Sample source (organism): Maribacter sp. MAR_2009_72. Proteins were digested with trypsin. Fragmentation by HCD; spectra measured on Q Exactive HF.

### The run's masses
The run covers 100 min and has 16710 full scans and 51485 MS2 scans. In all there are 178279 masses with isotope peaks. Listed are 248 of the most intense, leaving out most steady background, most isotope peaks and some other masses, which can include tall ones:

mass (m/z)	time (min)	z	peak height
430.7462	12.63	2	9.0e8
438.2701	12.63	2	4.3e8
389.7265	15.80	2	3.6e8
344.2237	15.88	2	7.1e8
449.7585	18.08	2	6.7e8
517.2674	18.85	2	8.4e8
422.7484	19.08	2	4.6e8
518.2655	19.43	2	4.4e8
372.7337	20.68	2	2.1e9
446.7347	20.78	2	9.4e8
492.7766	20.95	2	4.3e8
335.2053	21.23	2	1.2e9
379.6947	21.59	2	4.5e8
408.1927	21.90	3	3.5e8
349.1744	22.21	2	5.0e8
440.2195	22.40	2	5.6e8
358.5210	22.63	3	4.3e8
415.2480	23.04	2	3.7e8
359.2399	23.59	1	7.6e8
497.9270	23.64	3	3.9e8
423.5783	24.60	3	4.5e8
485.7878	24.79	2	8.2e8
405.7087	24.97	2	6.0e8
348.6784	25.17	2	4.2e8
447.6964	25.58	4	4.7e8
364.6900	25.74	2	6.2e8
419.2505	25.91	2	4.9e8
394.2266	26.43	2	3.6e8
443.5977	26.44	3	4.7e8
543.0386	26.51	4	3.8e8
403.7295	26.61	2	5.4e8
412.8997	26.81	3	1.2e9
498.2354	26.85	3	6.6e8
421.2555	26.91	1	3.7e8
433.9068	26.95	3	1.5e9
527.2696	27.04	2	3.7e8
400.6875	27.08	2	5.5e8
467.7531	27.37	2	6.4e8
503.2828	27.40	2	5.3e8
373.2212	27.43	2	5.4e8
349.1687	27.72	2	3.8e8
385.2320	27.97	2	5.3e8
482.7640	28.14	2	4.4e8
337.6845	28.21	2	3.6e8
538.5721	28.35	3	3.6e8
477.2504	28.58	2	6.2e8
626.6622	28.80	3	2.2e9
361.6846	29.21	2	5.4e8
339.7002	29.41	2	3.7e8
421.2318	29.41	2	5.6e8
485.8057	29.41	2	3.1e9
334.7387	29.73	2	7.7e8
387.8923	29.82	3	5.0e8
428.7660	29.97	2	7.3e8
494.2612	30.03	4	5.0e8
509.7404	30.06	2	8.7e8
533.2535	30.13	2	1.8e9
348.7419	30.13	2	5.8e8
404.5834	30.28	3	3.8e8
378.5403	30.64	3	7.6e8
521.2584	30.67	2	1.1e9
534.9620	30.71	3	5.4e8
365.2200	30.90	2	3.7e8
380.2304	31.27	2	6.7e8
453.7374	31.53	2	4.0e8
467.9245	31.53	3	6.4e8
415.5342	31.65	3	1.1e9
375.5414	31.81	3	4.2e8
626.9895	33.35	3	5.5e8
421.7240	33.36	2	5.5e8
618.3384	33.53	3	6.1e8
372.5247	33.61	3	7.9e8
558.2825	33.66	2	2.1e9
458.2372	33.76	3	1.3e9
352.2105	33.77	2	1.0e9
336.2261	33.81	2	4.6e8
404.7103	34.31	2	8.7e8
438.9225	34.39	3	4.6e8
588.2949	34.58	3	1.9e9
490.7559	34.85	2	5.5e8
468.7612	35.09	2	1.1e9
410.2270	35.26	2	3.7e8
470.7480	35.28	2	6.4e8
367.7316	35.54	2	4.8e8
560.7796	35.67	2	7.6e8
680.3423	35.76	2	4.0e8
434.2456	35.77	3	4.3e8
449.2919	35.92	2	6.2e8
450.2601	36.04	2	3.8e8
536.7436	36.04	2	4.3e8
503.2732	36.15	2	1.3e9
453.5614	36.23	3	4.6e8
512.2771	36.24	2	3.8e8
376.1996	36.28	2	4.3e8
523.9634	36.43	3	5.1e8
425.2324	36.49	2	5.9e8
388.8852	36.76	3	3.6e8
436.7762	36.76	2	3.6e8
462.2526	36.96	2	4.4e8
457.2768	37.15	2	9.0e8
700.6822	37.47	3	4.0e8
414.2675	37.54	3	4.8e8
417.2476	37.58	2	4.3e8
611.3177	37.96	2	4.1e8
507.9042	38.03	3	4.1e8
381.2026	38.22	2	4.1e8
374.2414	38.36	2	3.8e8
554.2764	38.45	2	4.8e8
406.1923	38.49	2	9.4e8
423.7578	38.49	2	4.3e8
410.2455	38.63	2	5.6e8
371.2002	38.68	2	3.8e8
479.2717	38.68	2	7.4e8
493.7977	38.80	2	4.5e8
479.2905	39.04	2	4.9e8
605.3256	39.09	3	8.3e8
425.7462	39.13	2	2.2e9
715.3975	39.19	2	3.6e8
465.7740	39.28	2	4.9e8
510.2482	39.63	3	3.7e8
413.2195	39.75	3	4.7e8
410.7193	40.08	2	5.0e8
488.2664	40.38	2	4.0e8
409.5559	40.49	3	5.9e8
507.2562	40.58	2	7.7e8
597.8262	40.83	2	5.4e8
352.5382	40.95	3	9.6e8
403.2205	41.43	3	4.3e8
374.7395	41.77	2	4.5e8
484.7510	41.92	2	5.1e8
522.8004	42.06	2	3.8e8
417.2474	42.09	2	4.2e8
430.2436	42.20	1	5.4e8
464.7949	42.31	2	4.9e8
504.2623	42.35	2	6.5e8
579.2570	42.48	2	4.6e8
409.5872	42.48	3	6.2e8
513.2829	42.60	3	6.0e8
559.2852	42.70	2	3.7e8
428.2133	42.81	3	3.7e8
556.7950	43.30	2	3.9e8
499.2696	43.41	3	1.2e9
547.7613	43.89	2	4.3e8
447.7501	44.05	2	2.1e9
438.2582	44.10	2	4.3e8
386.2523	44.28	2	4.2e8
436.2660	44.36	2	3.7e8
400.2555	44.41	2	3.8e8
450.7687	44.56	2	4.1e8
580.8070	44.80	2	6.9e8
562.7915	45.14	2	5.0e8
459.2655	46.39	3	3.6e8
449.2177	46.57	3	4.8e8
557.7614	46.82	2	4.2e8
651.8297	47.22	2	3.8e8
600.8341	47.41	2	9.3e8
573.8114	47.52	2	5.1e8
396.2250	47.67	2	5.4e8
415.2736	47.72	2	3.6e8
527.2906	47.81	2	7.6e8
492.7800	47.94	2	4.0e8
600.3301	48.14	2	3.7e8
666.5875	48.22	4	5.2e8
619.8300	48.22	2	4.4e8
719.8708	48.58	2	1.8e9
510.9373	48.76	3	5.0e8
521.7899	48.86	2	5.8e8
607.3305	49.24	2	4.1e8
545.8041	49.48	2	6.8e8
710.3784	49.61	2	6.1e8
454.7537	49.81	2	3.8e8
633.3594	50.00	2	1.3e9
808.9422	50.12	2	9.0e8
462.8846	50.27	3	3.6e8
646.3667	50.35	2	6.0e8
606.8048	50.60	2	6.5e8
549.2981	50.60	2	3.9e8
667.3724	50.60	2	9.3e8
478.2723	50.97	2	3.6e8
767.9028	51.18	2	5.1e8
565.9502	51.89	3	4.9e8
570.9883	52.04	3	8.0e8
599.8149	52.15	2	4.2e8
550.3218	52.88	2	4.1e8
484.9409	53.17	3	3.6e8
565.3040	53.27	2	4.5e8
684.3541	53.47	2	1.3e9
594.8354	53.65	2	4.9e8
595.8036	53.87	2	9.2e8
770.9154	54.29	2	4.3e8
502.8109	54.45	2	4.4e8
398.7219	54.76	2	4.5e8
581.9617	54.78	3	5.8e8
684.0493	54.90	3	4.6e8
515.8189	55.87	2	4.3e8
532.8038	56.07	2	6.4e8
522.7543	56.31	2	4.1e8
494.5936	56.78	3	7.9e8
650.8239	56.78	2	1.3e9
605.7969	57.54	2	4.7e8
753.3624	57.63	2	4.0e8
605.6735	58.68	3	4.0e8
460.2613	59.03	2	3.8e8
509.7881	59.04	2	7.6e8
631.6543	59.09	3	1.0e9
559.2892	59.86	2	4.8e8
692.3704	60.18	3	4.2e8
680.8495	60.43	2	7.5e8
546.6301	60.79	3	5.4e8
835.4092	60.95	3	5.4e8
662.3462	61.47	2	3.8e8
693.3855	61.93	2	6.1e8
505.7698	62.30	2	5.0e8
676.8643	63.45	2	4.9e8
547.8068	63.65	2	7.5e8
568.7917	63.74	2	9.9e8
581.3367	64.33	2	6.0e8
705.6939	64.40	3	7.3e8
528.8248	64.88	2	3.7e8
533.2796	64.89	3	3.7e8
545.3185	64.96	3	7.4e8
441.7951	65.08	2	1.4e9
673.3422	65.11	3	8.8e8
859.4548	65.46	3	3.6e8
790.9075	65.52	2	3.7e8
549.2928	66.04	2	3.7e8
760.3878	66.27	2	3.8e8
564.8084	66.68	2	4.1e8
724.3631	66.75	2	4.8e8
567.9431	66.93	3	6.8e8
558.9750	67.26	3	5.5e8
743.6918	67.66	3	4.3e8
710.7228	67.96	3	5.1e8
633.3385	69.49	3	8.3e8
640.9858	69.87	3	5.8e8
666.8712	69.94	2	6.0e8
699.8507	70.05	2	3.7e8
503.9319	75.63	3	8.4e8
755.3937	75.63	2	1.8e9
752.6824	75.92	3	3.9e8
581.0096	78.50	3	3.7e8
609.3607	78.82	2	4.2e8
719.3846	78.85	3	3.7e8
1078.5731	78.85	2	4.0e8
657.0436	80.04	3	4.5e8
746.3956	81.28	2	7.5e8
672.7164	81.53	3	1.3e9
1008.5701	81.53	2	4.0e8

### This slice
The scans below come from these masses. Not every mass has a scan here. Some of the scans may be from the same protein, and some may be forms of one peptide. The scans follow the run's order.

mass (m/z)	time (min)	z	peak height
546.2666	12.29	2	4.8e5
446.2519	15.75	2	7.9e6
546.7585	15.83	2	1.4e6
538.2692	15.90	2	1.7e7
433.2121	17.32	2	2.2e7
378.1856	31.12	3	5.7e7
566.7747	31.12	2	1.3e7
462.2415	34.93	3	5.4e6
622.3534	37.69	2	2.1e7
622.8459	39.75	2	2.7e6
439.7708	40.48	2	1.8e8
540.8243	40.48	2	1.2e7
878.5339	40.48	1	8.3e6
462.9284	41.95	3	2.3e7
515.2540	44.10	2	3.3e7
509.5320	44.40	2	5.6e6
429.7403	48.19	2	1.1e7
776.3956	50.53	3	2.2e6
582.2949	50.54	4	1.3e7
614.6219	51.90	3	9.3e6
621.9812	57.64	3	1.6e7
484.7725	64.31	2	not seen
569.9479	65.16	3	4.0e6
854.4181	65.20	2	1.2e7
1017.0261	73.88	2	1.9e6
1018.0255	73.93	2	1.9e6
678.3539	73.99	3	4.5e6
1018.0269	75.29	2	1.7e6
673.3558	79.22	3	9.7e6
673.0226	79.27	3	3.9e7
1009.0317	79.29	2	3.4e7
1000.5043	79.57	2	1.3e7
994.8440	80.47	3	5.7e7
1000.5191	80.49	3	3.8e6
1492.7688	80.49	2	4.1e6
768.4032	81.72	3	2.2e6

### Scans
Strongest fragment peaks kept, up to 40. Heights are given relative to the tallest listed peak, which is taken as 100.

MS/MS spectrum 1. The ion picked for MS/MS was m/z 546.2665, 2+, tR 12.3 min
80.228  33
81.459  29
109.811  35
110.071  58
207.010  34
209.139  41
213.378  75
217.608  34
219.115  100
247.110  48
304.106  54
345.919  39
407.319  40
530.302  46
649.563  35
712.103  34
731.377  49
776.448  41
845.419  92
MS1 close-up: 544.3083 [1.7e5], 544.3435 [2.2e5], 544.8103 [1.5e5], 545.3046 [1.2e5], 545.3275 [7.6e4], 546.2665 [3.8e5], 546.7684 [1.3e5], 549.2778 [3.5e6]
Labelled peaks: 219.12 is a2, 247.11 is b2, 530.30 is y5, 731.38 is y7, 845.42 is y8
Match: M[+15.9949]VNSNGGQIR (0.90)
From: starch synthase (SAMN05192540_0873, A0A1H4KDT2, Maribacter dokdonensis)

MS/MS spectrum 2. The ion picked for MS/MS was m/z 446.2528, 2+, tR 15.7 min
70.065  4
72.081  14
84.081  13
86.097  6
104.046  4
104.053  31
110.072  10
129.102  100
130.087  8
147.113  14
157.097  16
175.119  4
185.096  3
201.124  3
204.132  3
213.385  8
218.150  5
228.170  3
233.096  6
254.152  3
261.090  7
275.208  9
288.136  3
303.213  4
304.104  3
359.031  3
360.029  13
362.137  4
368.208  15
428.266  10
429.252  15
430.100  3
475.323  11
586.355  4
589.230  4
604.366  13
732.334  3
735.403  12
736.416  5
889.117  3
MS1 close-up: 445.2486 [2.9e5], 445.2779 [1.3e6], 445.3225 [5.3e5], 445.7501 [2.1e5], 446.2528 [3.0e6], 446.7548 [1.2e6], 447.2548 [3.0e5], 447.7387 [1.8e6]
Labelled peaks: 72.08 is Imm-V, 84.08 is Imm-K-NH3, 104.05 is Imm-M, 129.10 is a2, 130.09 is y1-NH3, 147.11 is y1, 157.10 is b2, 201.12 is internal TV, 228.17 is internal VK, 233.10 is internal ME-CO, 261.09 is internal ME, 275.21 is y2, 288.14 is b3, 362.14 is internal MET, 368.21 is y6++, 475.32 is y4, 586.36 is y5-H2O, 604.37 is y5, 735.40 is y6
Match: GVMETVKK (0.99)
From: starch synthase (SAMN05192540_0873, A0A1H4KDT2, Maribacter dokdonensis)

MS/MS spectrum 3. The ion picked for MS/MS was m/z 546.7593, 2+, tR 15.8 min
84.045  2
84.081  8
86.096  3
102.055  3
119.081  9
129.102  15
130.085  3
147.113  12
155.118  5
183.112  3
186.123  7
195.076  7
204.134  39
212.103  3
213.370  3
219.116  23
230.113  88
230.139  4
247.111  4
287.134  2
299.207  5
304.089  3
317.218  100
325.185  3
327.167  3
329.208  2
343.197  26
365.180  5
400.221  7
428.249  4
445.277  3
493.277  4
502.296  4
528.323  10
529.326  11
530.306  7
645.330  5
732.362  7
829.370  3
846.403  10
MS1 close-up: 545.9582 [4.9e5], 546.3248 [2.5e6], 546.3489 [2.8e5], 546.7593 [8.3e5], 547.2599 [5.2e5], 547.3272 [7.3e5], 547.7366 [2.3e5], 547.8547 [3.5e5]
Against scan 1, this peptide measures about 0.99 Da heavier. Recurring here: scan 1's b2 and y5. Moved by the same mass: that scan's y7 to 732.36, y8 to 846.40.
Labelled peaks: 84.05 is Imm-Q-NH3, 86.10 is Imm-L/I, 183.11 is b2-CH4SO, 219.12 is a2, 247.11 is b2, 530.31 is y5, 645.33 is y6, 732.36 is y7, 846.40 is y8
Match: M[+15.9949]VNSN[+0.9840]GGQIR (0.75)
From: starch synthase (SAMN05192540_0873, A0A1H4KDT2, Maribacter dokdonensis), if the peptide is right

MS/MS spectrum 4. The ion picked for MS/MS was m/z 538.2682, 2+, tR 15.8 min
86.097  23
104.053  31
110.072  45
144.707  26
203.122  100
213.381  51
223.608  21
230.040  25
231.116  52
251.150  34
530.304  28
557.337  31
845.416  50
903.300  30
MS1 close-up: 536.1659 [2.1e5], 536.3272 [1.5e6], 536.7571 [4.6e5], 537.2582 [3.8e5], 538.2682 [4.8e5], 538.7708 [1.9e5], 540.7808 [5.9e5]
Against scan 1, the neutral mass is about 16.00 Da lighter. Recurring here: scan 1's y5 and y8. Shifted by that mass: scan 1's b2 to 231.12.
Labelled peaks: 86.10 is Imm-L/I, 104.05 is Imm-M, 203.12 is a2, 231.12 is b2, 530.30 is y5, 845.42 is y8
Match: MVNSNGGQIR (0.60)
From: starch synthase (SAMN05192540_0873, A0A1H4KDT2, Maribacter dokdonensis), if the peptide is right

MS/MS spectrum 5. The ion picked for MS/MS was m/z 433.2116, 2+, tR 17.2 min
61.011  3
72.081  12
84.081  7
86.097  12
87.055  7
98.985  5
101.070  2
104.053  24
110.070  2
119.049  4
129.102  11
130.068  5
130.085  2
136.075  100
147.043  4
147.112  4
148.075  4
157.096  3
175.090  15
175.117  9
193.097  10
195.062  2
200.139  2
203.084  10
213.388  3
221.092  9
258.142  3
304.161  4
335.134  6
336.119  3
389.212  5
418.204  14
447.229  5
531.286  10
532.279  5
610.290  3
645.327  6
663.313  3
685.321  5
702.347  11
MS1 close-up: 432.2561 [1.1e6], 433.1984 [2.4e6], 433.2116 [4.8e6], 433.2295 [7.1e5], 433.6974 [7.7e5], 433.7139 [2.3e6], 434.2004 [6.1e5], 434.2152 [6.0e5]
Labelled peaks: 86.10 is Imm-L/I, 87.06 is Imm-N, 136.08 is Imm-Y, 175.12 is y1, 193.10 is a2, 203.08 is b2-H2O, 221.09 is b2, 304.16 is y2, 335.13 is b3, 418.20 is y3, 531.29 is y4, 645.33 is y5, 685.32 is y6-NH3, 702.35 is y6
Match: YGNINER (0.99)
From: starch synthase (SAMN05192540_0873, A0A1H4KDT2, Maribacter dokdonensis)

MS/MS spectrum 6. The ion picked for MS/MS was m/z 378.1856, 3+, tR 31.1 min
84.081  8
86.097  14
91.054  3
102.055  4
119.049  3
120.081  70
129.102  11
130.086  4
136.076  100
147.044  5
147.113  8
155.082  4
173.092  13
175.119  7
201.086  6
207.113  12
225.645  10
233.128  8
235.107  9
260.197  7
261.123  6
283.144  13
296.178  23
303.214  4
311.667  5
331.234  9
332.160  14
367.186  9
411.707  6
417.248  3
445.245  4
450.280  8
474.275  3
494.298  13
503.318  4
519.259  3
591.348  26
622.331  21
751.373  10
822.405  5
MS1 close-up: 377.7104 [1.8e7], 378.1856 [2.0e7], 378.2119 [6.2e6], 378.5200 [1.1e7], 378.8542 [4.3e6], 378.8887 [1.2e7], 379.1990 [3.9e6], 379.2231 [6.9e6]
Labelled peaks: 84.08 is Imm-K-NH3, 102.06 is Imm-E, 120.08 is Imm-F, 136.08 is Imm-Y, 173.09 is internal AE-CO, 175.12 is y1, 201.09 is internal AE, 207.11 is internal YA-CO, 225.65 is y3++, 235.11 is internal YA, 283.14 is a2, 303.21 is y2, 311.67 is y5++, 367.19 is y6-H2O++, 411.71 is y7++, 450.28 is y3, 622.33 is y5, 751.37 is y6, 822.41 is y7
Match: FYAEGDFKR (0.99)

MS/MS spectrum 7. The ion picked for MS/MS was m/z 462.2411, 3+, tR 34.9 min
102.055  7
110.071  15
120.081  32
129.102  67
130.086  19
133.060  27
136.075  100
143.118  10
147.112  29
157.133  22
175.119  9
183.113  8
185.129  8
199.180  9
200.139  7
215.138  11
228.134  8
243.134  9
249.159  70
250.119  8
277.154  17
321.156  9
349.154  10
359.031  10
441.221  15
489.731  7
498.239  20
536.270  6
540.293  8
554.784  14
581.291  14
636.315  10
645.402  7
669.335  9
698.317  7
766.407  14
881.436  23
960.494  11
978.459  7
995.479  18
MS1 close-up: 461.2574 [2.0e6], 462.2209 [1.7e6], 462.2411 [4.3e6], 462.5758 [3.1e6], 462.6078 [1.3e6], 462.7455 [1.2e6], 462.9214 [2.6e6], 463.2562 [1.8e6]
Labelled peaks: 102.06 is Imm-E, 120.08 is Imm-F, 129.10 is y1-H2O, 130.09 is y1-NH3, 136.08 is Imm-Y, 147.11 is y1, 200.14 is internal LN-CO, 228.13 is internal LN, 249.16 is a2, 277.15 is b2, 441.22 is y8++, 489.73 is y9-NH3++, 498.24 is y9++, 554.78 is y10++, 581.29 is y5, 636.32 is y11++, 766.41 is y7, 881.44 is y8, 995.48 is y9
Match: IYLNN[+0.9840]GKGEFTK (0.99)

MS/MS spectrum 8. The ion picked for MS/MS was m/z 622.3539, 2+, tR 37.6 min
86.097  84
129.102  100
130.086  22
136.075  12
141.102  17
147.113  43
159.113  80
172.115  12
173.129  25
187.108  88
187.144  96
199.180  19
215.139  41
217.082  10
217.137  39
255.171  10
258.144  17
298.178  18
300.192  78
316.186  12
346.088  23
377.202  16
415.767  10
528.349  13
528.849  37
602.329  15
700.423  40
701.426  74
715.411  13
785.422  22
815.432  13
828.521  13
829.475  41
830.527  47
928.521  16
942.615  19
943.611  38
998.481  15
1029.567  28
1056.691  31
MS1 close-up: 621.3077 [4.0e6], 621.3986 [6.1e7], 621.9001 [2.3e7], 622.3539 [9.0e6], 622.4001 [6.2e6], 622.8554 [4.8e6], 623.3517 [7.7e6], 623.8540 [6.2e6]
Labelled peaks: 86.10 is Imm-L/I, 129.10 is y1-H2O, 130.09 is y1-NH3, 147.11 is y1, 187.14 is a2, 215.14 is b2, 258.14 is y2-NH3, 298.18 is b3-H2O, 316.19 is b3, 602.33 is y5, 715.41 is y6, 928.52 is y8, 1029.57 is y9
Match: TLTVNLNNVQK (0.99)
Apparently also in the isolation window: SVLIKPIITEK (2+, m/z 620.90): 187.11 is b2, 300.19 is b3, 377.20 is y3, 700.42 is y6, 828.52 is y7

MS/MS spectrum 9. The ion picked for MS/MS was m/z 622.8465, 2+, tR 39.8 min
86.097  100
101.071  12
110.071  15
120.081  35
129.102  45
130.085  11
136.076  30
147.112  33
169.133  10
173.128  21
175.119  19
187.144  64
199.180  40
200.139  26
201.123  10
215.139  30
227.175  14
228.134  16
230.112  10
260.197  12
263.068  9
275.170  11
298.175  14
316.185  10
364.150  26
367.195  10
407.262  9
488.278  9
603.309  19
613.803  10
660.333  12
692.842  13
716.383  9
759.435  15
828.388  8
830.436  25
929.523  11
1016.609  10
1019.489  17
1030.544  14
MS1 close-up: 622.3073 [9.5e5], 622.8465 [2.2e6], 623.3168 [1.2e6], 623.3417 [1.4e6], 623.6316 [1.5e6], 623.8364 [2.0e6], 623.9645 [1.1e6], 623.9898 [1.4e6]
Relative to scan 8, the neutral mass is about 0.99 Da heavier. The peaks in common include scan 8's b2, b3 and y1. Moved by the same mass: that scan's y5 to 603.31, y6 to 716.38, y9 to 1030.54.
Labelled peaks: 86.10 is Imm-L/I, 101.07 is Imm-Q, 129.10 is y1-H2O, 130.09 is y1-NH3, 147.11 is y1, 173.13 is internal TV-CO, 187.14 is a2, 200.14 is internal NL-CO, 201.12 is internal TV, 215.14 is b2, 228.13 is internal NL, 275.17 is y2, 298.18 is b3-H2O, 316.19 is b3, 488.28 is y4, 603.31 is y5, 716.38 is y6, 830.44 is y7, 1030.54 is y9
Match: TLTVNLN[+0.9840]NVQK (0.95)

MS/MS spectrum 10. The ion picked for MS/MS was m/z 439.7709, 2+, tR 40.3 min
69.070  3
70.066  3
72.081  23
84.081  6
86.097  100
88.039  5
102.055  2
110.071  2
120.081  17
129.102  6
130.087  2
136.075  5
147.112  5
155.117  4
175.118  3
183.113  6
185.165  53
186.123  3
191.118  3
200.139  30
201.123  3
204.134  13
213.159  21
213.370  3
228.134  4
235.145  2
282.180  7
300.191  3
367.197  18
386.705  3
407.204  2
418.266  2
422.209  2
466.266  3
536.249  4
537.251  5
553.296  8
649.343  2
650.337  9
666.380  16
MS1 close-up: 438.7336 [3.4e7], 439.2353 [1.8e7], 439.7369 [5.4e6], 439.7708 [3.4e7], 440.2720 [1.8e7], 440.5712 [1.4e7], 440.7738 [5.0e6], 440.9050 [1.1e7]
Labelled peaks: 72.08 is Imm-V, 84.08 is Imm-K-NH3, 86.10 is Imm-L/I, 129.10 is y1-H2O, 130.09 is y1-NH3, 136.08 is Imm-Y, 147.11 is y1, 183.11 is internal LS-H2O, 185.17 is a2, 186.12 is y2-H2O, 201.12 is internal LS, 204.13 is y2, 213.16 is b2, 282.18 is internal VLS-H2O, 300.19 is internal VLS, 367.20 is y3, 466.27 is y4, 553.30 is y5, 666.38 is y6
Match: IVLSVYGK (0.99)
From: starch synthase (SAMN05192540_0873, A0A1H4KDT2, Maribacter dokdonensis)

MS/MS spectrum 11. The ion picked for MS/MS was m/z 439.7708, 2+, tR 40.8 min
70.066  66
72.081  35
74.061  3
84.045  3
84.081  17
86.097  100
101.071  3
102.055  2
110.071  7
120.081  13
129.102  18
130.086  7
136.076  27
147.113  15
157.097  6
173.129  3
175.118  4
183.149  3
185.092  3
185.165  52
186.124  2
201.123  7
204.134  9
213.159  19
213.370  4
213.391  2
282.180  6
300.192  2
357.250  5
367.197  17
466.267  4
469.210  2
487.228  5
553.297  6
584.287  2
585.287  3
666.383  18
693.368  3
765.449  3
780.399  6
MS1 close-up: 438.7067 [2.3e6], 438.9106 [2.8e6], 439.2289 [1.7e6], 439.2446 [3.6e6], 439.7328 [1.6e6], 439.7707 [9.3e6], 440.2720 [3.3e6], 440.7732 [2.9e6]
The same precursor as scan 10. Shared peaks include scan 10's b2, y1, y2, y3, y4, y5 and y6.
Labelled peaks: 72.08 is Imm-V, 84.08 is Imm-K-NH3, 86.10 is Imm-L/I, 129.10 is y1-H2O, 130.09 is y1-NH3, 136.08 is Imm-Y, 147.11 is y1, 173.13 is internal LS-CO, 185.17 is a2, 186.12 is y2-H2O, 201.12 is internal LS, 204.13 is y2, 213.16 is b2, 282.18 is internal VLS-H2O, 300.19 is internal VLS, 367.20 is y3, 466.27 is y4, 553.30 is y5, 666.38 is y6, 765.45 is y7
Match: IVLSVYGK (0.99)
From: starch synthase (SAMN05192540_0873, A0A1H4KDT2, Maribacter dokdonensis)

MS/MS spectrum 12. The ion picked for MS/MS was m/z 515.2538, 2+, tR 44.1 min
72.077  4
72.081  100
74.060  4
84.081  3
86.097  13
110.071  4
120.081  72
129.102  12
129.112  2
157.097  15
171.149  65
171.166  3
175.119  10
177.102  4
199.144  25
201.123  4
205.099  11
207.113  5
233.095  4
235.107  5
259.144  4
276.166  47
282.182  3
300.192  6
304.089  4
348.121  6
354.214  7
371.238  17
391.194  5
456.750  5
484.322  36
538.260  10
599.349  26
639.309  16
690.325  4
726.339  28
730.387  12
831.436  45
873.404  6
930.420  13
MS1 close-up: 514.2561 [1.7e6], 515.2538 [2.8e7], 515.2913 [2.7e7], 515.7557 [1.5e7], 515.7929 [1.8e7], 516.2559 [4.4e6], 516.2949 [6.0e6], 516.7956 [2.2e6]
Labelled peaks: 72.08 is Imm-V, 74.06 is Imm-T, 120.08 is Imm-F, 129.10 is a2, 129.11 is Imm-R, 157.10 is b2, 175.12 is y1, 207.11 is internal FS-CO, 235.11 is internal FS, 259.14 is y2-NH3, 276.17 is y2, 391.19 is b4, 538.26 is y4, 639.31 is b6, 726.34 is y6, 873.40 is y7, 930.42 is y8
Match: VGFSTFDTR (0.99)
From: beta-N-acetylhexosaminidase (SAMN05192545_2234, A0ABY0ULJ8, Maribacter dokdonensis)
Apparently also in the isolation window: VVTMDIPVR (2+, m/z 515.29): 199.14 is b2, 300.19 is b3, 371.24 is y3, 484.32 is y4, 599.35 is y5, 730.39 is y6, 831.44 is y7

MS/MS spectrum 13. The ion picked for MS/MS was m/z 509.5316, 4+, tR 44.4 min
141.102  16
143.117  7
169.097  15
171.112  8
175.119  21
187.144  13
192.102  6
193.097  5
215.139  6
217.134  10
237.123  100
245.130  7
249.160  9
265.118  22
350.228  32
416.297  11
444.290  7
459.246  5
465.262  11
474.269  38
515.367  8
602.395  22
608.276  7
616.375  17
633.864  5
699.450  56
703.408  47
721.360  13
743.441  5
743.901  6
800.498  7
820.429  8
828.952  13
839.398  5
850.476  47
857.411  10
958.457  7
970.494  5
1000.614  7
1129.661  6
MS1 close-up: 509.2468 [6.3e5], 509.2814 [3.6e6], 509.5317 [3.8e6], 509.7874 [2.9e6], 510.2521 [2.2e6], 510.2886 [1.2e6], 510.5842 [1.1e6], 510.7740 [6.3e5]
Labelled peaks: 143.12 is internal IG-CO, 171.11 is internal IG, 175.12 is y1, 187.14 is internal LT-CO, 215.14 is internal LT, 237.12 is a2, 265.12 is b2, 350.23 is y6++, 416.30 is y3, 515.37 is y4, 602.40 is y5, 633.86 is y11++, 699.45 is y6, 743.90 is y13++, 800.50 is y7, 828.95 is y15++, 1000.61 is y9, 1129.66 is y10
Match: TYIGLGYHESLTPSVIKR isolated at M+1 (0.99)

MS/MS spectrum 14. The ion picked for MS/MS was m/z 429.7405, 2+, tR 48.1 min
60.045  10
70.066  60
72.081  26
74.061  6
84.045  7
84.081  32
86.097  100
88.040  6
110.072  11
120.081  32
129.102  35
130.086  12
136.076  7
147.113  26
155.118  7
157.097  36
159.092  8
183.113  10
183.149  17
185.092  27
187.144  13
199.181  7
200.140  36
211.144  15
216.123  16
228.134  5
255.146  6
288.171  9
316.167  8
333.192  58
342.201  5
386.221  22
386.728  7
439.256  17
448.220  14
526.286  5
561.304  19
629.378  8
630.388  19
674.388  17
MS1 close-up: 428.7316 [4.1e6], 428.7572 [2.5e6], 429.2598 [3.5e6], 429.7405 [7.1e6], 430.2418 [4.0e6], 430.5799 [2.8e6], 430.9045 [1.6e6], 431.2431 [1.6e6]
Labelled peaks: 60.05 is a1, 70.07 is Imm-P, 84.08 is Imm-K-NH3, 86.10 is Imm-L/I, 88.04 is Imm-D, 129.10 is y1-H2O, 130.09 is y1-NH3, 147.11 is y1, 157.10 is a2, 159.09 is Imm-W, 183.15 is internal PL-CO, 185.09 is b2, 211.14 is internal PL, 316.17 is y2-NH3, 333.19 is y2, 342.20 is internal LID, 386.22 is y6++, 439.26 is internal PLID, 448.22 is y3, 526.29 is b5, 561.30 is y4, 674.39 is y5
Match: SPLIDWK (0.99)
From: a variant or close relative of beta-N-acetylhexosaminidase (SAMN05192545_2234, A0ABY0ULJ8, Maribacter dokdonensis)

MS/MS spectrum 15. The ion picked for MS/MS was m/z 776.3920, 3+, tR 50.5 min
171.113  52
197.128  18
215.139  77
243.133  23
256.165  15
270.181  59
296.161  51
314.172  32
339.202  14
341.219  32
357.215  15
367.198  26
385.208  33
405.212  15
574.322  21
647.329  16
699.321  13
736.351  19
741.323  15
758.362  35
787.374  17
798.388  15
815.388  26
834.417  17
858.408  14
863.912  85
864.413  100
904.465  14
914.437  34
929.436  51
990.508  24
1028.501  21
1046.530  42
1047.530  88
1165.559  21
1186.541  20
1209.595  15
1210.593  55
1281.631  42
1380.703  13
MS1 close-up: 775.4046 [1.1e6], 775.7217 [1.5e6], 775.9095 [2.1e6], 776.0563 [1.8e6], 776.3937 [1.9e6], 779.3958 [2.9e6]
Labelled peaks: 215.14 is a2, 243.13 is b2, 256.17 is internal IAA, 296.16 is b3-H2O, 314.17 is b3, 357.22 is a4, 367.20 is b4-H2O, 385.21 is b4, 699.32 is internal PGPYFH, 815.39 is y7, 863.91 is y16++, 864.41 is y16++ 13C, 914.44 is y17++, 929.44 is y9, 1028.50 is y10, 1165.56 is y11
Match: EIAAITPGPYFHVGGDESHVTK isolated at M+2 (0.90)
From: beta-N-acetylhexosaminidase (SAMN05192545_2234, A0ABY0ULJ8, Maribacter dokdonensis)

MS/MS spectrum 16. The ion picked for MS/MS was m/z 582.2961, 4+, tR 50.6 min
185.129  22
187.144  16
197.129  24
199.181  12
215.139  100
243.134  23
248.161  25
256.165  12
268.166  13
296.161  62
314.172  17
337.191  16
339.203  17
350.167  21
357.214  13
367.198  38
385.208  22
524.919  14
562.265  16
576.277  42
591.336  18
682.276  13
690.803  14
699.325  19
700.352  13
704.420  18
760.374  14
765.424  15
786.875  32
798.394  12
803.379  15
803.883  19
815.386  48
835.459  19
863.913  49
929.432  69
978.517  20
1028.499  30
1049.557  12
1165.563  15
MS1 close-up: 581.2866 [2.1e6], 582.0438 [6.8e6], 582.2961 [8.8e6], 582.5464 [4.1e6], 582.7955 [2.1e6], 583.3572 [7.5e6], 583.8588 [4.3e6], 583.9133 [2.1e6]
Labelled peaks: 185.13 is internal IA, 215.14 is a2, 243.13 is b2, 248.16 is y2, 256.17 is internal IAA, 296.16 is b3-H2O, 314.17 is b3, 357.21 is a4, 367.20 is b4-H2O, 385.21 is b4, 524.92 is y14+++, 562.27 is internal PGPYF, 576.28 is y16+++, 699.33 is internal PGPYFH, 786.88 is y14++, 815.39 is y7, 863.91 is y16++, 929.43 is y9, 1028.50 is y10, 1165.56 is y11
Match: EIAAITPGPYFHVGGDESHVTK isolated at M+1 (0.99)
From: beta-N-acetylhexosaminidase (SAMN05192545_2234, A0ABY0ULJ8, Maribacter dokdonensis)

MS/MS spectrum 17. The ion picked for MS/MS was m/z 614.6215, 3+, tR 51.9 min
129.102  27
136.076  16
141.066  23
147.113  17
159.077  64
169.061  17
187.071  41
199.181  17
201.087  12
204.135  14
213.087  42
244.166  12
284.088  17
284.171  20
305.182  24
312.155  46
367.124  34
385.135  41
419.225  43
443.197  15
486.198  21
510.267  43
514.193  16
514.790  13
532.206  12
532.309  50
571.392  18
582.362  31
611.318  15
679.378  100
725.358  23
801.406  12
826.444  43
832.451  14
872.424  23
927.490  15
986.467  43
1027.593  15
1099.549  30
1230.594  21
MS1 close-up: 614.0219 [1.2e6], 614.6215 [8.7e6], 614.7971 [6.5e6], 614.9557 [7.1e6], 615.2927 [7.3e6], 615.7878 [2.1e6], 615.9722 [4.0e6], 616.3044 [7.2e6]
Labelled peaks: 129.10 is y1-H2O, 147.11 is y1, 159.08 is a2, 169.06 is b2-H2O, 187.07 is b2, 284.09 is b3-NH3, 284.17 is y2, 312.16 is internal PDV, 443.20 is internal PDVM, 510.27 is y4, 611.32 is y5, 725.36 is y6, 872.42 is y7, 986.47 is y8, 1099.55 is y9, 1230.59 is y10
Match: DANPDVMLNFNTPEHK (0.99)

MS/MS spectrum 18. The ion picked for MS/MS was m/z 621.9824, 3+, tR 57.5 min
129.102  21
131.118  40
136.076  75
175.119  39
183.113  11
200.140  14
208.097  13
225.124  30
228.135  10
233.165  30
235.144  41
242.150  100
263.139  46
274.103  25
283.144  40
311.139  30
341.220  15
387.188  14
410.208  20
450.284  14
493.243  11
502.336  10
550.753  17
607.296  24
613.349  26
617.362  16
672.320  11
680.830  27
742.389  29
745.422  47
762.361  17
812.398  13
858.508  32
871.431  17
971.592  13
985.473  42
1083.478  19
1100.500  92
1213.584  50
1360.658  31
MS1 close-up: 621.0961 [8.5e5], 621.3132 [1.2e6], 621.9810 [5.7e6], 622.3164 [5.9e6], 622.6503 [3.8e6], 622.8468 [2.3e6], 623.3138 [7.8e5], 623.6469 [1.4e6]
Labelled peaks: 136.08 is Imm-Y, 175.12 is y1, 200.14 is internal QV-CO, 225.12 is b2-NH3, 228.14 is internal QV, 235.14 is internal VY-CO, 242.15 is b2, 263.14 is internal VY, 283.14 is internal YF-CO, 311.14 is internal YF, 341.22 is b3, 410.21 is internal VYF, 450.28 is y3, 493.24 is y7++, 550.75 is y8++, 607.30 is y9++, 613.35 is y4, 672.32 is y10-NH3++, 680.83 is y10++, 742.39 is y5, 762.36 is y11++, 871.43 is y6, 985.47 is y7, 1083.48 is y8-NH3, 1100.50 is y8, 1213.58 is y9, 1360.66 is y10
Match: IQVYFIDNEEYFKR (0.99)
From: starch synthase (SAMN05192540_0873, A0A1H4KDT2, Maribacter dokdonensis)

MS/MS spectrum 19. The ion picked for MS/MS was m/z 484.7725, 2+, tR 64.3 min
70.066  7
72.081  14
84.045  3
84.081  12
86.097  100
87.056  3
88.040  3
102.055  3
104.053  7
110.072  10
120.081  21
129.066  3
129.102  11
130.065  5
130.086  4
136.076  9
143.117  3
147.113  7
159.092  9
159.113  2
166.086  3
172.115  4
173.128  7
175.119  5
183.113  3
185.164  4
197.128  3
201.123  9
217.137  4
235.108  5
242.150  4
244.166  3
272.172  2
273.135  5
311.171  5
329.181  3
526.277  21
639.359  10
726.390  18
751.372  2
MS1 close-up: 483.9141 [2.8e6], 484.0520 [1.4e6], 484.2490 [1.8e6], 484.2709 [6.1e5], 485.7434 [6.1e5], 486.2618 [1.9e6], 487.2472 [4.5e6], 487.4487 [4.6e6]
Labelled peaks: 86.10 is Imm-L/I, 120.08 is Imm-F, 129.07 is b2, 166.09 is y1, 173.13 is internal LS-CO, 183.11 is internal LS-H2O, 201.12 is internal LS, 242.15 is b3, 311.17 is b4-H2O, 329.18 is b4, 526.28 is y4, 639.36 is y5, 726.39 is y6
Match: AGLSLGFRF isolated at M+1 (0.80)

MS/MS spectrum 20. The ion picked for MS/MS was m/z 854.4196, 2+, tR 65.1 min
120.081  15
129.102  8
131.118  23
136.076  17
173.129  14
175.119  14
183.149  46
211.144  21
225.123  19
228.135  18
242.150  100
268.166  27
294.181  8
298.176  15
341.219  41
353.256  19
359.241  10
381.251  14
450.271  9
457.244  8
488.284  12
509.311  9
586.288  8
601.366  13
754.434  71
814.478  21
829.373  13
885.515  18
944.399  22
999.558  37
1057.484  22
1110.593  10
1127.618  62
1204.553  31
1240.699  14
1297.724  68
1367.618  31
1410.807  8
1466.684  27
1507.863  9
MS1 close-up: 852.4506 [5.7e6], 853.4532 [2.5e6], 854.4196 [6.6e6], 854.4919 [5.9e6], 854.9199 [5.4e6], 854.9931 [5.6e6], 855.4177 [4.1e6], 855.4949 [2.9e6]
Against scan 18, this peptide measures about 156.10 Da lighter. Recurring here: scan 18's b2 and b3. Moved by the same mass: scan 18's y3 to 294.18 (y2 here), y4 to 457.24 (y3 here), y5 to 586.29 (y4 here), y7 to 829.37 (y6 here), y8 to 944.40 (y7 here).
Labelled peaks: 120.08 is Imm-F, 129.10 is y1-H2O, 136.08 is Imm-Y, 225.12 is b2-NH3, 242.15 is b2, 294.18 is y2, 341.22 is b3, 457.24 is y3, 586.29 is y4, 829.37 is y6, 944.40 is y7, 1057.48 is y8, 1204.55 is y9, 1367.62 is y10, 1466.68 is y11
Match: IQVYFIDNEEYFK (0.99)
From: starch synthase (SAMN05192540_0873, A0A1H4KDT2, Maribacter dokdonensis)

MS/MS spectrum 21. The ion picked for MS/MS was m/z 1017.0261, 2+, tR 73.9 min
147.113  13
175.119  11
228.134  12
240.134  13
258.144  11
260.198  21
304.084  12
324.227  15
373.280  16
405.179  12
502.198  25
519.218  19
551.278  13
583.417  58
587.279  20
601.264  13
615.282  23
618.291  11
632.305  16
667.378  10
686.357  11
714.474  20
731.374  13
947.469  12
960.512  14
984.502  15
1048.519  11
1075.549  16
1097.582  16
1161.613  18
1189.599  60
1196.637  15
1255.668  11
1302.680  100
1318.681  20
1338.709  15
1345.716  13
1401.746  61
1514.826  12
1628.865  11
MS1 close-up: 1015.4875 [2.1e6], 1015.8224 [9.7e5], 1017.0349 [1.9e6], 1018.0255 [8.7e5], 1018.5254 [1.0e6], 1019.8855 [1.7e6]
Labelled peaks: 147.11 is y1, 228.13 is internal NL, 240.13 is b3-H2O, 258.14 is b3, 260.20 is y2, 324.23 is internal PLI, 373.28 is y3, 405.18 is b4, 502.20 is b5-NH3, 519.22 is b5, 583.42 is y5, 615.28 is b6-NH3, 632.31 is b6, 667.38 is b7-CH4SO, 731.37 is b7, 960.51 is y8, 1075.55 is y9, 1189.60 is y10, 1302.68 is y11, 1401.75 is y12, 1514.83 is y13, 1628.87 is y14
Match: LSGM[+15.9949]NLVINDMDMPLIIK (0.99)
From: starch synthase (SAMN05192540_0873, A0A1H4KDT2, Maribacter dokdonensis)

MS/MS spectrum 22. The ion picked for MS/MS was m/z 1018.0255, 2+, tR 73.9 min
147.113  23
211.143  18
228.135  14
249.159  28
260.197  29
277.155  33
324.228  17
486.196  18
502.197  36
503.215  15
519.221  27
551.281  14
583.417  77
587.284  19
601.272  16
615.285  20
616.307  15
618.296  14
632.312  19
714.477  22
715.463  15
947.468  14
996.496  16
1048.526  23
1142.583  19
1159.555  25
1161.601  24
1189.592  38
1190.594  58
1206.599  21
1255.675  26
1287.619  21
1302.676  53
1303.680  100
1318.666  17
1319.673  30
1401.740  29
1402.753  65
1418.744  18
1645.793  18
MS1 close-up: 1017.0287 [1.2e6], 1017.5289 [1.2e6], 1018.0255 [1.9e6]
Labelled peaks: 147.11 is y1, 260.20 is y2, 324.23 is internal PLI, 502.20 is b5-NH3, 519.22 is b5, 583.42 is y5, 615.29 is b6-NH3, 632.31 is b6, 1189.59 is y10, 1190.59 is y10 13C, 1302.68 is y11, 1303.68 is y11 13C, 1401.74 is y12, 1402.75 is y12 13C
Match: LSGM[+15.9949]NLVINDMDMPLIIK isolated at M+2 (0.85)
From: starch synthase (SAMN05192540_0873, A0A1H4KDT2, Maribacter dokdonensis)

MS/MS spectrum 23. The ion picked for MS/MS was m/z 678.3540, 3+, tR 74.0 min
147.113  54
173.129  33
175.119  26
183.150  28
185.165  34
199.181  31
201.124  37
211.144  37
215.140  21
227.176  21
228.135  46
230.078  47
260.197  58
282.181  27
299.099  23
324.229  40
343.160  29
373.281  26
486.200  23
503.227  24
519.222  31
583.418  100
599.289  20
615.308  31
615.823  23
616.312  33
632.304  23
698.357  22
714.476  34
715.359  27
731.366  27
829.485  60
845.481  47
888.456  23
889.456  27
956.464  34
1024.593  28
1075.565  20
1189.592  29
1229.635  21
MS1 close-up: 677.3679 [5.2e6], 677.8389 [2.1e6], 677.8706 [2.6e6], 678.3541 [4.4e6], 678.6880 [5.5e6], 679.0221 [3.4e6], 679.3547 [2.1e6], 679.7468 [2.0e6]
Same neutral mass as scan 21, in a different charge state and at about the same time. Shared peaks include scan 21's b6, b7, y1, y2, y3, y5, y9 and y10.
Labelled peaks: 147.11 is y1, 173.13 is a2, 201.12 is b2, 260.20 is y2, 324.23 is internal PLI, 343.16 is internal IND, 373.28 is y3, 519.22 is b5, 583.42 is y5, 632.30 is b6, 731.37 is b7, 829.49 is y7, 888.46 is y15++, 1075.57 is y9, 1189.59 is y10
Match: LSGM[+15.9949]NLVINDMDMPLIIK (0.75); or LSGMNLVINDM[+15.9949]DMPLIIK (0.15); or LSGMNLVINDMDM[+15.9949]PLIIK (0.05)
Same sequence; the site is what is uncertain.
From: starch synthase (SAMN05192540_0873, A0A1H4KDT2, Maribacter dokdonensis)

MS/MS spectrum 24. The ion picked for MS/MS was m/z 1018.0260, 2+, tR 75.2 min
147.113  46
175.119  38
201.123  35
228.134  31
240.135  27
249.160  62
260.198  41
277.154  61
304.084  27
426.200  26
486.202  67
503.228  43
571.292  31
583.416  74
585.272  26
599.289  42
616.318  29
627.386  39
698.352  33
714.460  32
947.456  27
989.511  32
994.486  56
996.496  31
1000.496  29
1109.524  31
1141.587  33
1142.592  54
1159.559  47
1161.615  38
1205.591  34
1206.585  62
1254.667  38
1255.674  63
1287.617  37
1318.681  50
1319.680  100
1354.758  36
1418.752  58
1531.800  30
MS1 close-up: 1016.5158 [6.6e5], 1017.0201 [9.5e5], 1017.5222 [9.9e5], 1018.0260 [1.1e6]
Labelled peaks: 147.11 is y1, 201.12 is b2, 228.13 is internal NL, 240.14 is b3-H2O, 260.20 is y2, 486.20 is b5-NH3, 503.23 is b5, 583.42 is y5, 599.29 is b6-NH3, 616.32 is b6, 698.35 is b7-NH3, 714.46 is y6, 1206.59 is y10, 1319.68 is y11, 1418.75 is y12, 1531.80 is y13
Match: LSGMNLVIN[+0.9840]DM[+15.9949]DMPLIIK isolated at M+1 (0.80); or LSGMNLVINDM[+15.9949]DMPLIIK isolated at M+2 (0.10)
A deamidated peptide is hard to tell from a heavier isotope of the unmodified one.
From: starch synthase (SAMN05192540_0873, A0A1H4KDT2, Maribacter dokdonensis)

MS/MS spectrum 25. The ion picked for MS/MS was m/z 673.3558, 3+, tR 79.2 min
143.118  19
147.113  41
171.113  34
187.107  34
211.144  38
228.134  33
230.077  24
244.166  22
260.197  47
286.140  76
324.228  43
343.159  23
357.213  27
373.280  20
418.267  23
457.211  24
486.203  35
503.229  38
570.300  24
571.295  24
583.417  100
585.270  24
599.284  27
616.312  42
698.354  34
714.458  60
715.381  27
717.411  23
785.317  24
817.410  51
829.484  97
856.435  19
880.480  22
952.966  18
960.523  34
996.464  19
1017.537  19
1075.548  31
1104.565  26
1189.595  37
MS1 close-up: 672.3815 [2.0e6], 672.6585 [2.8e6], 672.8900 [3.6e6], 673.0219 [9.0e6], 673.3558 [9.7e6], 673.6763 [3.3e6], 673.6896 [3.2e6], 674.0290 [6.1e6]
Labelled peaks: 147.11 is y1, 211.14 is internal PL, 228.13 is internal NL, 230.08 is internal ND, 260.20 is y2, 324.23 is internal PLI, 343.16 is internal IND, 373.28 is y3, 457.21 is internal DMPL, 486.20 is b5-NH3, 503.23 is b5, 583.42 is y5, 599.28 is b6-NH3, 616.31 is b6, 698.35 is b7-NH3, 714.46 is y6, 715.38 is b7, 829.48 is y7, 960.52 is y8, 1075.55 is y9, 1189.60 is y10
Match: LSGMNLVINDMDMPLIIK isolated at M+1 (0.99)
From: starch synthase (SAMN05192540_0873, A0A1H4KDT2, Maribacter dokdonensis)

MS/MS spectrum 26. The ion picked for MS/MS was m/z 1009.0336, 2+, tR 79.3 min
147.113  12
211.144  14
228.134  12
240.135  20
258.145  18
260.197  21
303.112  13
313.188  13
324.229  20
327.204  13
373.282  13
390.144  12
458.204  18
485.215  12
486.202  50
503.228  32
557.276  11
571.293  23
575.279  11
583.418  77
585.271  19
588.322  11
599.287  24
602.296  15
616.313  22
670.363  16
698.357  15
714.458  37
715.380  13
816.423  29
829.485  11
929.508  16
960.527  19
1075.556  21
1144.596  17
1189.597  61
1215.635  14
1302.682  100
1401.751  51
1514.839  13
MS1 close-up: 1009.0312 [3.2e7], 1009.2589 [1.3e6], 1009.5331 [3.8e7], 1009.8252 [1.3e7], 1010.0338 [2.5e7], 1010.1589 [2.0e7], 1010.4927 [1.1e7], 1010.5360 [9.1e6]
Relative to scan 21, the neutral mass is about 15.99 Da lighter. Recurring here: that scan's y3, y5, y8, y9, y10, y11, y12 and y13. Shifted by that mass: scan 21's b5 to 503.23, b6 to 616.31, b7 to 715.38.
Labelled peaks: 147.11 is y1, 211.14 is internal PL, 228.13 is internal NL, 240.14 is b3-H2O, 258.15 is b3, 260.20 is y2, 303.11 is internal GMN, 324.23 is internal PLI, 327.20 is internal NLV, 373.28 is y3, 390.14 is internal SGMN, 485.22 is b5-H2O, 486.20 is b5-NH3, 503.23 is b5, 583.42 is y5, 588.32 is a6, 599.29 is b6-NH3, 616.31 is b6, 698.36 is b7-NH3, 714.46 is y6, 715.38 is b7, 829.49 is y7, 960.53 is y8, 1075.56 is y9, 1189.60 is y10, 1302.68 is y11, 1401.75 is y12, 1514.84 is y13
Match: LSGMNLVINDMDMPLIIK (0.99)
From: starch synthase (SAMN05192540_0873, A0A1H4KDT2, Maribacter dokdonensis)

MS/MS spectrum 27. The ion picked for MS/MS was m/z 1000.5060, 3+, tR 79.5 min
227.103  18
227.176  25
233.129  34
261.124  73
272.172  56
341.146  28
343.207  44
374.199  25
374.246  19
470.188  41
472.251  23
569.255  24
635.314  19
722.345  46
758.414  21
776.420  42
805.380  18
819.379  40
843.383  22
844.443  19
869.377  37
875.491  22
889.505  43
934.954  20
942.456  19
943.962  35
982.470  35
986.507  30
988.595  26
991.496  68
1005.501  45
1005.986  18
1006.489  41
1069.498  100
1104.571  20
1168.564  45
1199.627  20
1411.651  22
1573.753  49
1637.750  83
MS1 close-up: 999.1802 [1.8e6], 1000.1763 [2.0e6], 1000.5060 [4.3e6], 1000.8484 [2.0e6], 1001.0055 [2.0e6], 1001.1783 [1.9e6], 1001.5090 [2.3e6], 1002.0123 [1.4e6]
Labelled peaks: 227.10 is internal PE, 227.18 is b2, 233.13 is internal PY-CO, 261.12 is internal PY, 272.17 is y2, 341.15 is internal PEN, 343.21 is y3, 374.25 is b3, 470.19 is internal PENE, 472.25 is y4, 569.26 is internal PENEV, 635.31 is y5, 722.35 is y6, 758.41 is b7-H2O, 776.42 is b7, 805.38 is y7-CH4SO, 819.38 is y14++, 869.38 is y7, 889.51 is b8, 982.47 is y8, 1005.50 is y9-CH4SO, 1005.99 is y17++, 1006.49 is y17++ 13C, 1069.50 is y9, 1104.57 is y10-CH4SO, 1168.56 is y10, 1411.65 is y12, 1573.75 is y14-CH4SO, 1637.75 is y14
Match: ILFVSSELVPYLPENEVSLM[+15.9949]SYEAPR isolated at M+1 (0.99)
From: starch synthase (SAMN05192540_0873, A0A1H4KDT2, Maribacter dokdonensis)

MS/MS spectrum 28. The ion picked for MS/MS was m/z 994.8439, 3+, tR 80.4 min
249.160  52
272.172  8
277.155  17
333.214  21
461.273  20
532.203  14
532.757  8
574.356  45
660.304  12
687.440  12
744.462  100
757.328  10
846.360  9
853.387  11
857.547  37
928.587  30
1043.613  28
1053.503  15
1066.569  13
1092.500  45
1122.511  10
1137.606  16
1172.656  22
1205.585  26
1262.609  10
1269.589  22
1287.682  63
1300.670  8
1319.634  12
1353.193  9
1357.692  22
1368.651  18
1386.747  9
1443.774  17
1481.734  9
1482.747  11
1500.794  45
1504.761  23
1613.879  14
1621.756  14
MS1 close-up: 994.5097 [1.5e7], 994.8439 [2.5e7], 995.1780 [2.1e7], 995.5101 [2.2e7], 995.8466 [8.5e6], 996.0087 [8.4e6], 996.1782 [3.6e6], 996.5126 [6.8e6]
Labelled peaks: 249.16 is a2, 277.16 is b2, 333.21 is y3, 461.27 is y4, 532.20 is internal PDGFD, 574.36 is y5, 660.30 is internal PDGFDK, 687.44 is y6, 744.46 is y7, 857.55 is y8, 928.59 is y9, 1043.61 is y10, 1122.51 is b10, 1172.66 is y11, 1269.59 is b11, 1287.68 is y12, 1353.19 is y26++, 1368.65 is b12, 1386.75 is y13, 1443.77 is y14, 1481.73 is b13, 1482.75 is b13 13C, 1500.79 is y15, 1613.88 is y16
Match: YLPDGFDKDAFVLGGVDEDAIGILQSVK isolated at M+1 (0.90)

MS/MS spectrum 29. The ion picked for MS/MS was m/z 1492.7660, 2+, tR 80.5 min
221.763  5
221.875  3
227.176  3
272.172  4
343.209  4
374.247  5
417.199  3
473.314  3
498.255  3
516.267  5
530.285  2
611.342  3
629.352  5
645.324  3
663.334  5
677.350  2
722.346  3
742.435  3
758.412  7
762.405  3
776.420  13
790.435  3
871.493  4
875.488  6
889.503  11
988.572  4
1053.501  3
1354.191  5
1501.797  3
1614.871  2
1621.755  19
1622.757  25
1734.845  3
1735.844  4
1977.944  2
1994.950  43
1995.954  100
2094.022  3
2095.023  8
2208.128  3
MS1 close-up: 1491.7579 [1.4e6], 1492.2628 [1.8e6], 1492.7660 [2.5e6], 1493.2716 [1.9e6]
Labelled peaks: 227.18 is b2, 272.17 is y2, 343.21 is y3, 374.25 is b3, 417.20 is internal SSEL, 473.31 is b4, 722.35 is y6, 758.41 is b7-H2O, 776.42 is b7, 871.49 is b8-H2O, 889.50 is b8, 988.57 is b9, 1053.50 is y9, 1621.76 is y14, 1622.76 is y14 13C, 1734.85 is y15, 1735.84 is y15 13C, 1977.94 is y17-NH3, 1994.95 is y17, 1995.95 is y17 13C, 2094.02 is y18, 2095.02 is y18 13C
Match: ILFVSSELVPYLPENEVSLMSYEAPR isolated at M+2 (0.90)
From: starch synthase (SAMN05192540_0873, A0A1H4KDT2, Maribacter dokdonensis)

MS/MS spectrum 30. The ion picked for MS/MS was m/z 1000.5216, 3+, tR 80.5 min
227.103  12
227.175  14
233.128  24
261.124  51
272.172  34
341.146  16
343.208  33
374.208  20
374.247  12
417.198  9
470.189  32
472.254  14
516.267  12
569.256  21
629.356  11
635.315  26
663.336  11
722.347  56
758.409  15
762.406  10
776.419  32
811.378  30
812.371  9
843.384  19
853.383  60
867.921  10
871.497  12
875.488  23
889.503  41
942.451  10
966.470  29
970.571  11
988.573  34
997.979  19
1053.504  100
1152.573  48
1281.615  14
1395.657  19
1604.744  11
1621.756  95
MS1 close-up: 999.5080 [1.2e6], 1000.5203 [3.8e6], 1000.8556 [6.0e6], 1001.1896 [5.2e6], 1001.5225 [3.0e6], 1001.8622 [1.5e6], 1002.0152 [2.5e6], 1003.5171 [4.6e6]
Labelled peaks: 227.10 is internal PE, 227.18 is b2, 272.17 is y2, 341.15 is internal PEN, 343.21 is y3, 374.21 is internal YLP, 374.25 is b3, 417.20 is internal SSEL, 470.19 is internal PENE, 472.25 is y4, 569.26 is internal PENEV, 635.32 is y5, 722.35 is y6, 758.41 is b7-H2O, 776.42 is b7, 811.38 is y14++, 853.38 is y7, 867.92 is y15++, 871.50 is b8-H2O, 889.50 is b8, 966.47 is y8, 988.57 is b9, 1053.50 is y9, 1152.57 is y10, 1281.62 is y11, 1395.66 is y12, 1621.76 is y14
Match: ILFVSSELVP[+15.9949]YLPENEVSLMSYEAPR isolated at M+1 (0.90)
From: starch synthase (SAMN05192540_0873, A0A1H4KDT2, Maribacter dokdonensis)

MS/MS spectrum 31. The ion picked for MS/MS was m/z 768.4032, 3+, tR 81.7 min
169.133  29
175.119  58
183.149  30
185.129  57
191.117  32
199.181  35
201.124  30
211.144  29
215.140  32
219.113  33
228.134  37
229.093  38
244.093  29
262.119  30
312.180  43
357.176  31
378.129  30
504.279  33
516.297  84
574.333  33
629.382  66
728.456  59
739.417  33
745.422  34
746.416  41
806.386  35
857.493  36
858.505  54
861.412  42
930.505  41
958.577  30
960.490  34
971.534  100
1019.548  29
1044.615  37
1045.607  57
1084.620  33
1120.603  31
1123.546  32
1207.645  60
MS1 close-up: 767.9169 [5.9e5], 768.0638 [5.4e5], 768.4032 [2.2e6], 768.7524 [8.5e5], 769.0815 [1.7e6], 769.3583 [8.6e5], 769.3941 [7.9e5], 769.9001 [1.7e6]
Labelled peaks: no assignments
Match: unassigned

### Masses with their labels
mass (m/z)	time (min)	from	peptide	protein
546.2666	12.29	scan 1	M[+15.9949]VNSNGGQIR	starch synthase (A0A1H4KDT2)
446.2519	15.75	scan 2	GVMETVKK	starch synthase (A0A1H4KDT2)
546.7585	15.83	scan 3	M[+15.9949]VNSN[+0.9840]GGQIR (uncertain)	starch synthase (A0A1H4KDT2), if the peptide is right
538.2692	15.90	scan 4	MVNSNGGQIR (uncertain)	starch synthase (A0A1H4KDT2), if the peptide is right
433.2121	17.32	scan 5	YGNINER	starch synthase (A0A1H4KDT2)
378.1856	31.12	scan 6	FYAEGDFKR	-
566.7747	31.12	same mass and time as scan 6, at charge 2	FYAEGDFKR	-
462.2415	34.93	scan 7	IYLNN[+0.9840]GKGEFTK	-
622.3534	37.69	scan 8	TLTVNLNNVQK	-
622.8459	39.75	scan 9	TLTVNLN[+0.9840]NVQK	-
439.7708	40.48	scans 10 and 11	IVLSVYGK	starch synthase (A0A1H4KDT2)
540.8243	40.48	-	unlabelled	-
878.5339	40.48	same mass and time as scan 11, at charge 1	IVLSVYGK	starch synthase (A0A1H4KDT2)
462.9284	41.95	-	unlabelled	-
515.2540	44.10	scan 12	VGFSTFDTR	beta-N-acetylhexosaminidase (A0ABY0ULJ8)
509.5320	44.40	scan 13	TYIGLGYHESLTPSVIKR isolated at M+1	-
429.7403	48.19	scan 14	SPLIDWK	a variant or close relative of beta-N-acetylhexosaminidase (A0ABY0ULJ8)
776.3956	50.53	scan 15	EIAAITPGPYFHVGGDESHVTK isolated at M+2	beta-N-acetylhexosaminidase (A0ABY0ULJ8)
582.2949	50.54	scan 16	EIAAITPGPYFHVGGDESHVTK isolated at M+1	beta-N-acetylhexosaminidase (A0ABY0ULJ8)
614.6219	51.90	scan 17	DANPDVMLNFNTPEHK	-
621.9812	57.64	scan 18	IQVYFIDNEEYFKR	starch synthase (A0A1H4KDT2)
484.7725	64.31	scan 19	AGLSLGFRF isolated at M+1 (uncertain)	-
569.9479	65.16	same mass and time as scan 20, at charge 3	IQVYFIDNEEYFK	starch synthase (A0A1H4KDT2)
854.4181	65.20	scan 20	IQVYFIDNEEYFK	starch synthase (A0A1H4KDT2)
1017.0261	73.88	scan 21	LSGM[+15.9949]NLVINDMDMPLIIK	starch synthase (A0A1H4KDT2)
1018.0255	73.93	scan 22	LSGM[+15.9949]NLVINDMDMPLIIK isolated at M+2	starch synthase (A0A1H4KDT2)
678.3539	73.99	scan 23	LSGM[+15.9949]NLVINDMDMPLIIK (site uncertain)	starch synthase (A0A1H4KDT2)
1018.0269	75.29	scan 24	LSGMNLVIN[+0.9840]DM[+15.9949]DMPLIIK isolated at M+1 (uncertain)	starch synthase (A0A1H4KDT2)
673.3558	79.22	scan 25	LSGMNLVINDMDMPLIIK isolated at M+1	starch synthase (A0A1H4KDT2)
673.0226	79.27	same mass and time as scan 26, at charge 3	LSGMNLVINDMDMPLIIK	starch synthase (A0A1H4KDT2)
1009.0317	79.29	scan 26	LSGMNLVINDMDMPLIIK	starch synthase (A0A1H4KDT2)
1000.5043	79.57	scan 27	ILFVSSELVPYLPENEVSLM[+15.9949]SYEAPR isolated at M+1	starch synthase (A0A1H4KDT2)
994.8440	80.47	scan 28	YLPDGFDKDAFVLGGVDEDAIGILQSVK isolated at M+1	-
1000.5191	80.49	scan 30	ILFVSSELVP[+15.9949]YLPENEVSLMSYEAPR isolated at M+1	starch synthase (A0A1H4KDT2)
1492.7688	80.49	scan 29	ILFVSSELVPYLPENEVSLMSYEAPR isolated at M+2	starch synthase (A0A1H4KDT2)
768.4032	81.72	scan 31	unlabelled	-

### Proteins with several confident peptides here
- Scans 1, 2, 5, 10, 11, 18, 20, 21, 22, 23, 24, 25, 26, 27, 29 and 30: 8 peptides of starch synthase (SAMN05192540_0873, A0A1H4KDT2, Maribacter dokdonensis). These scans cover residues 6-41, 47-53, 63-80, 89-102, 127-134 and 171-178 of its 269 residues. Scans 3 and 4 may belong here too.
- Scans 12, 14, 15 and 16: 3 peptides of beta-N-acetylhexosaminidase (SAMN05192545_2234, A0ABY0ULJ8, Maribacter dokdonensis) or of its close relatives.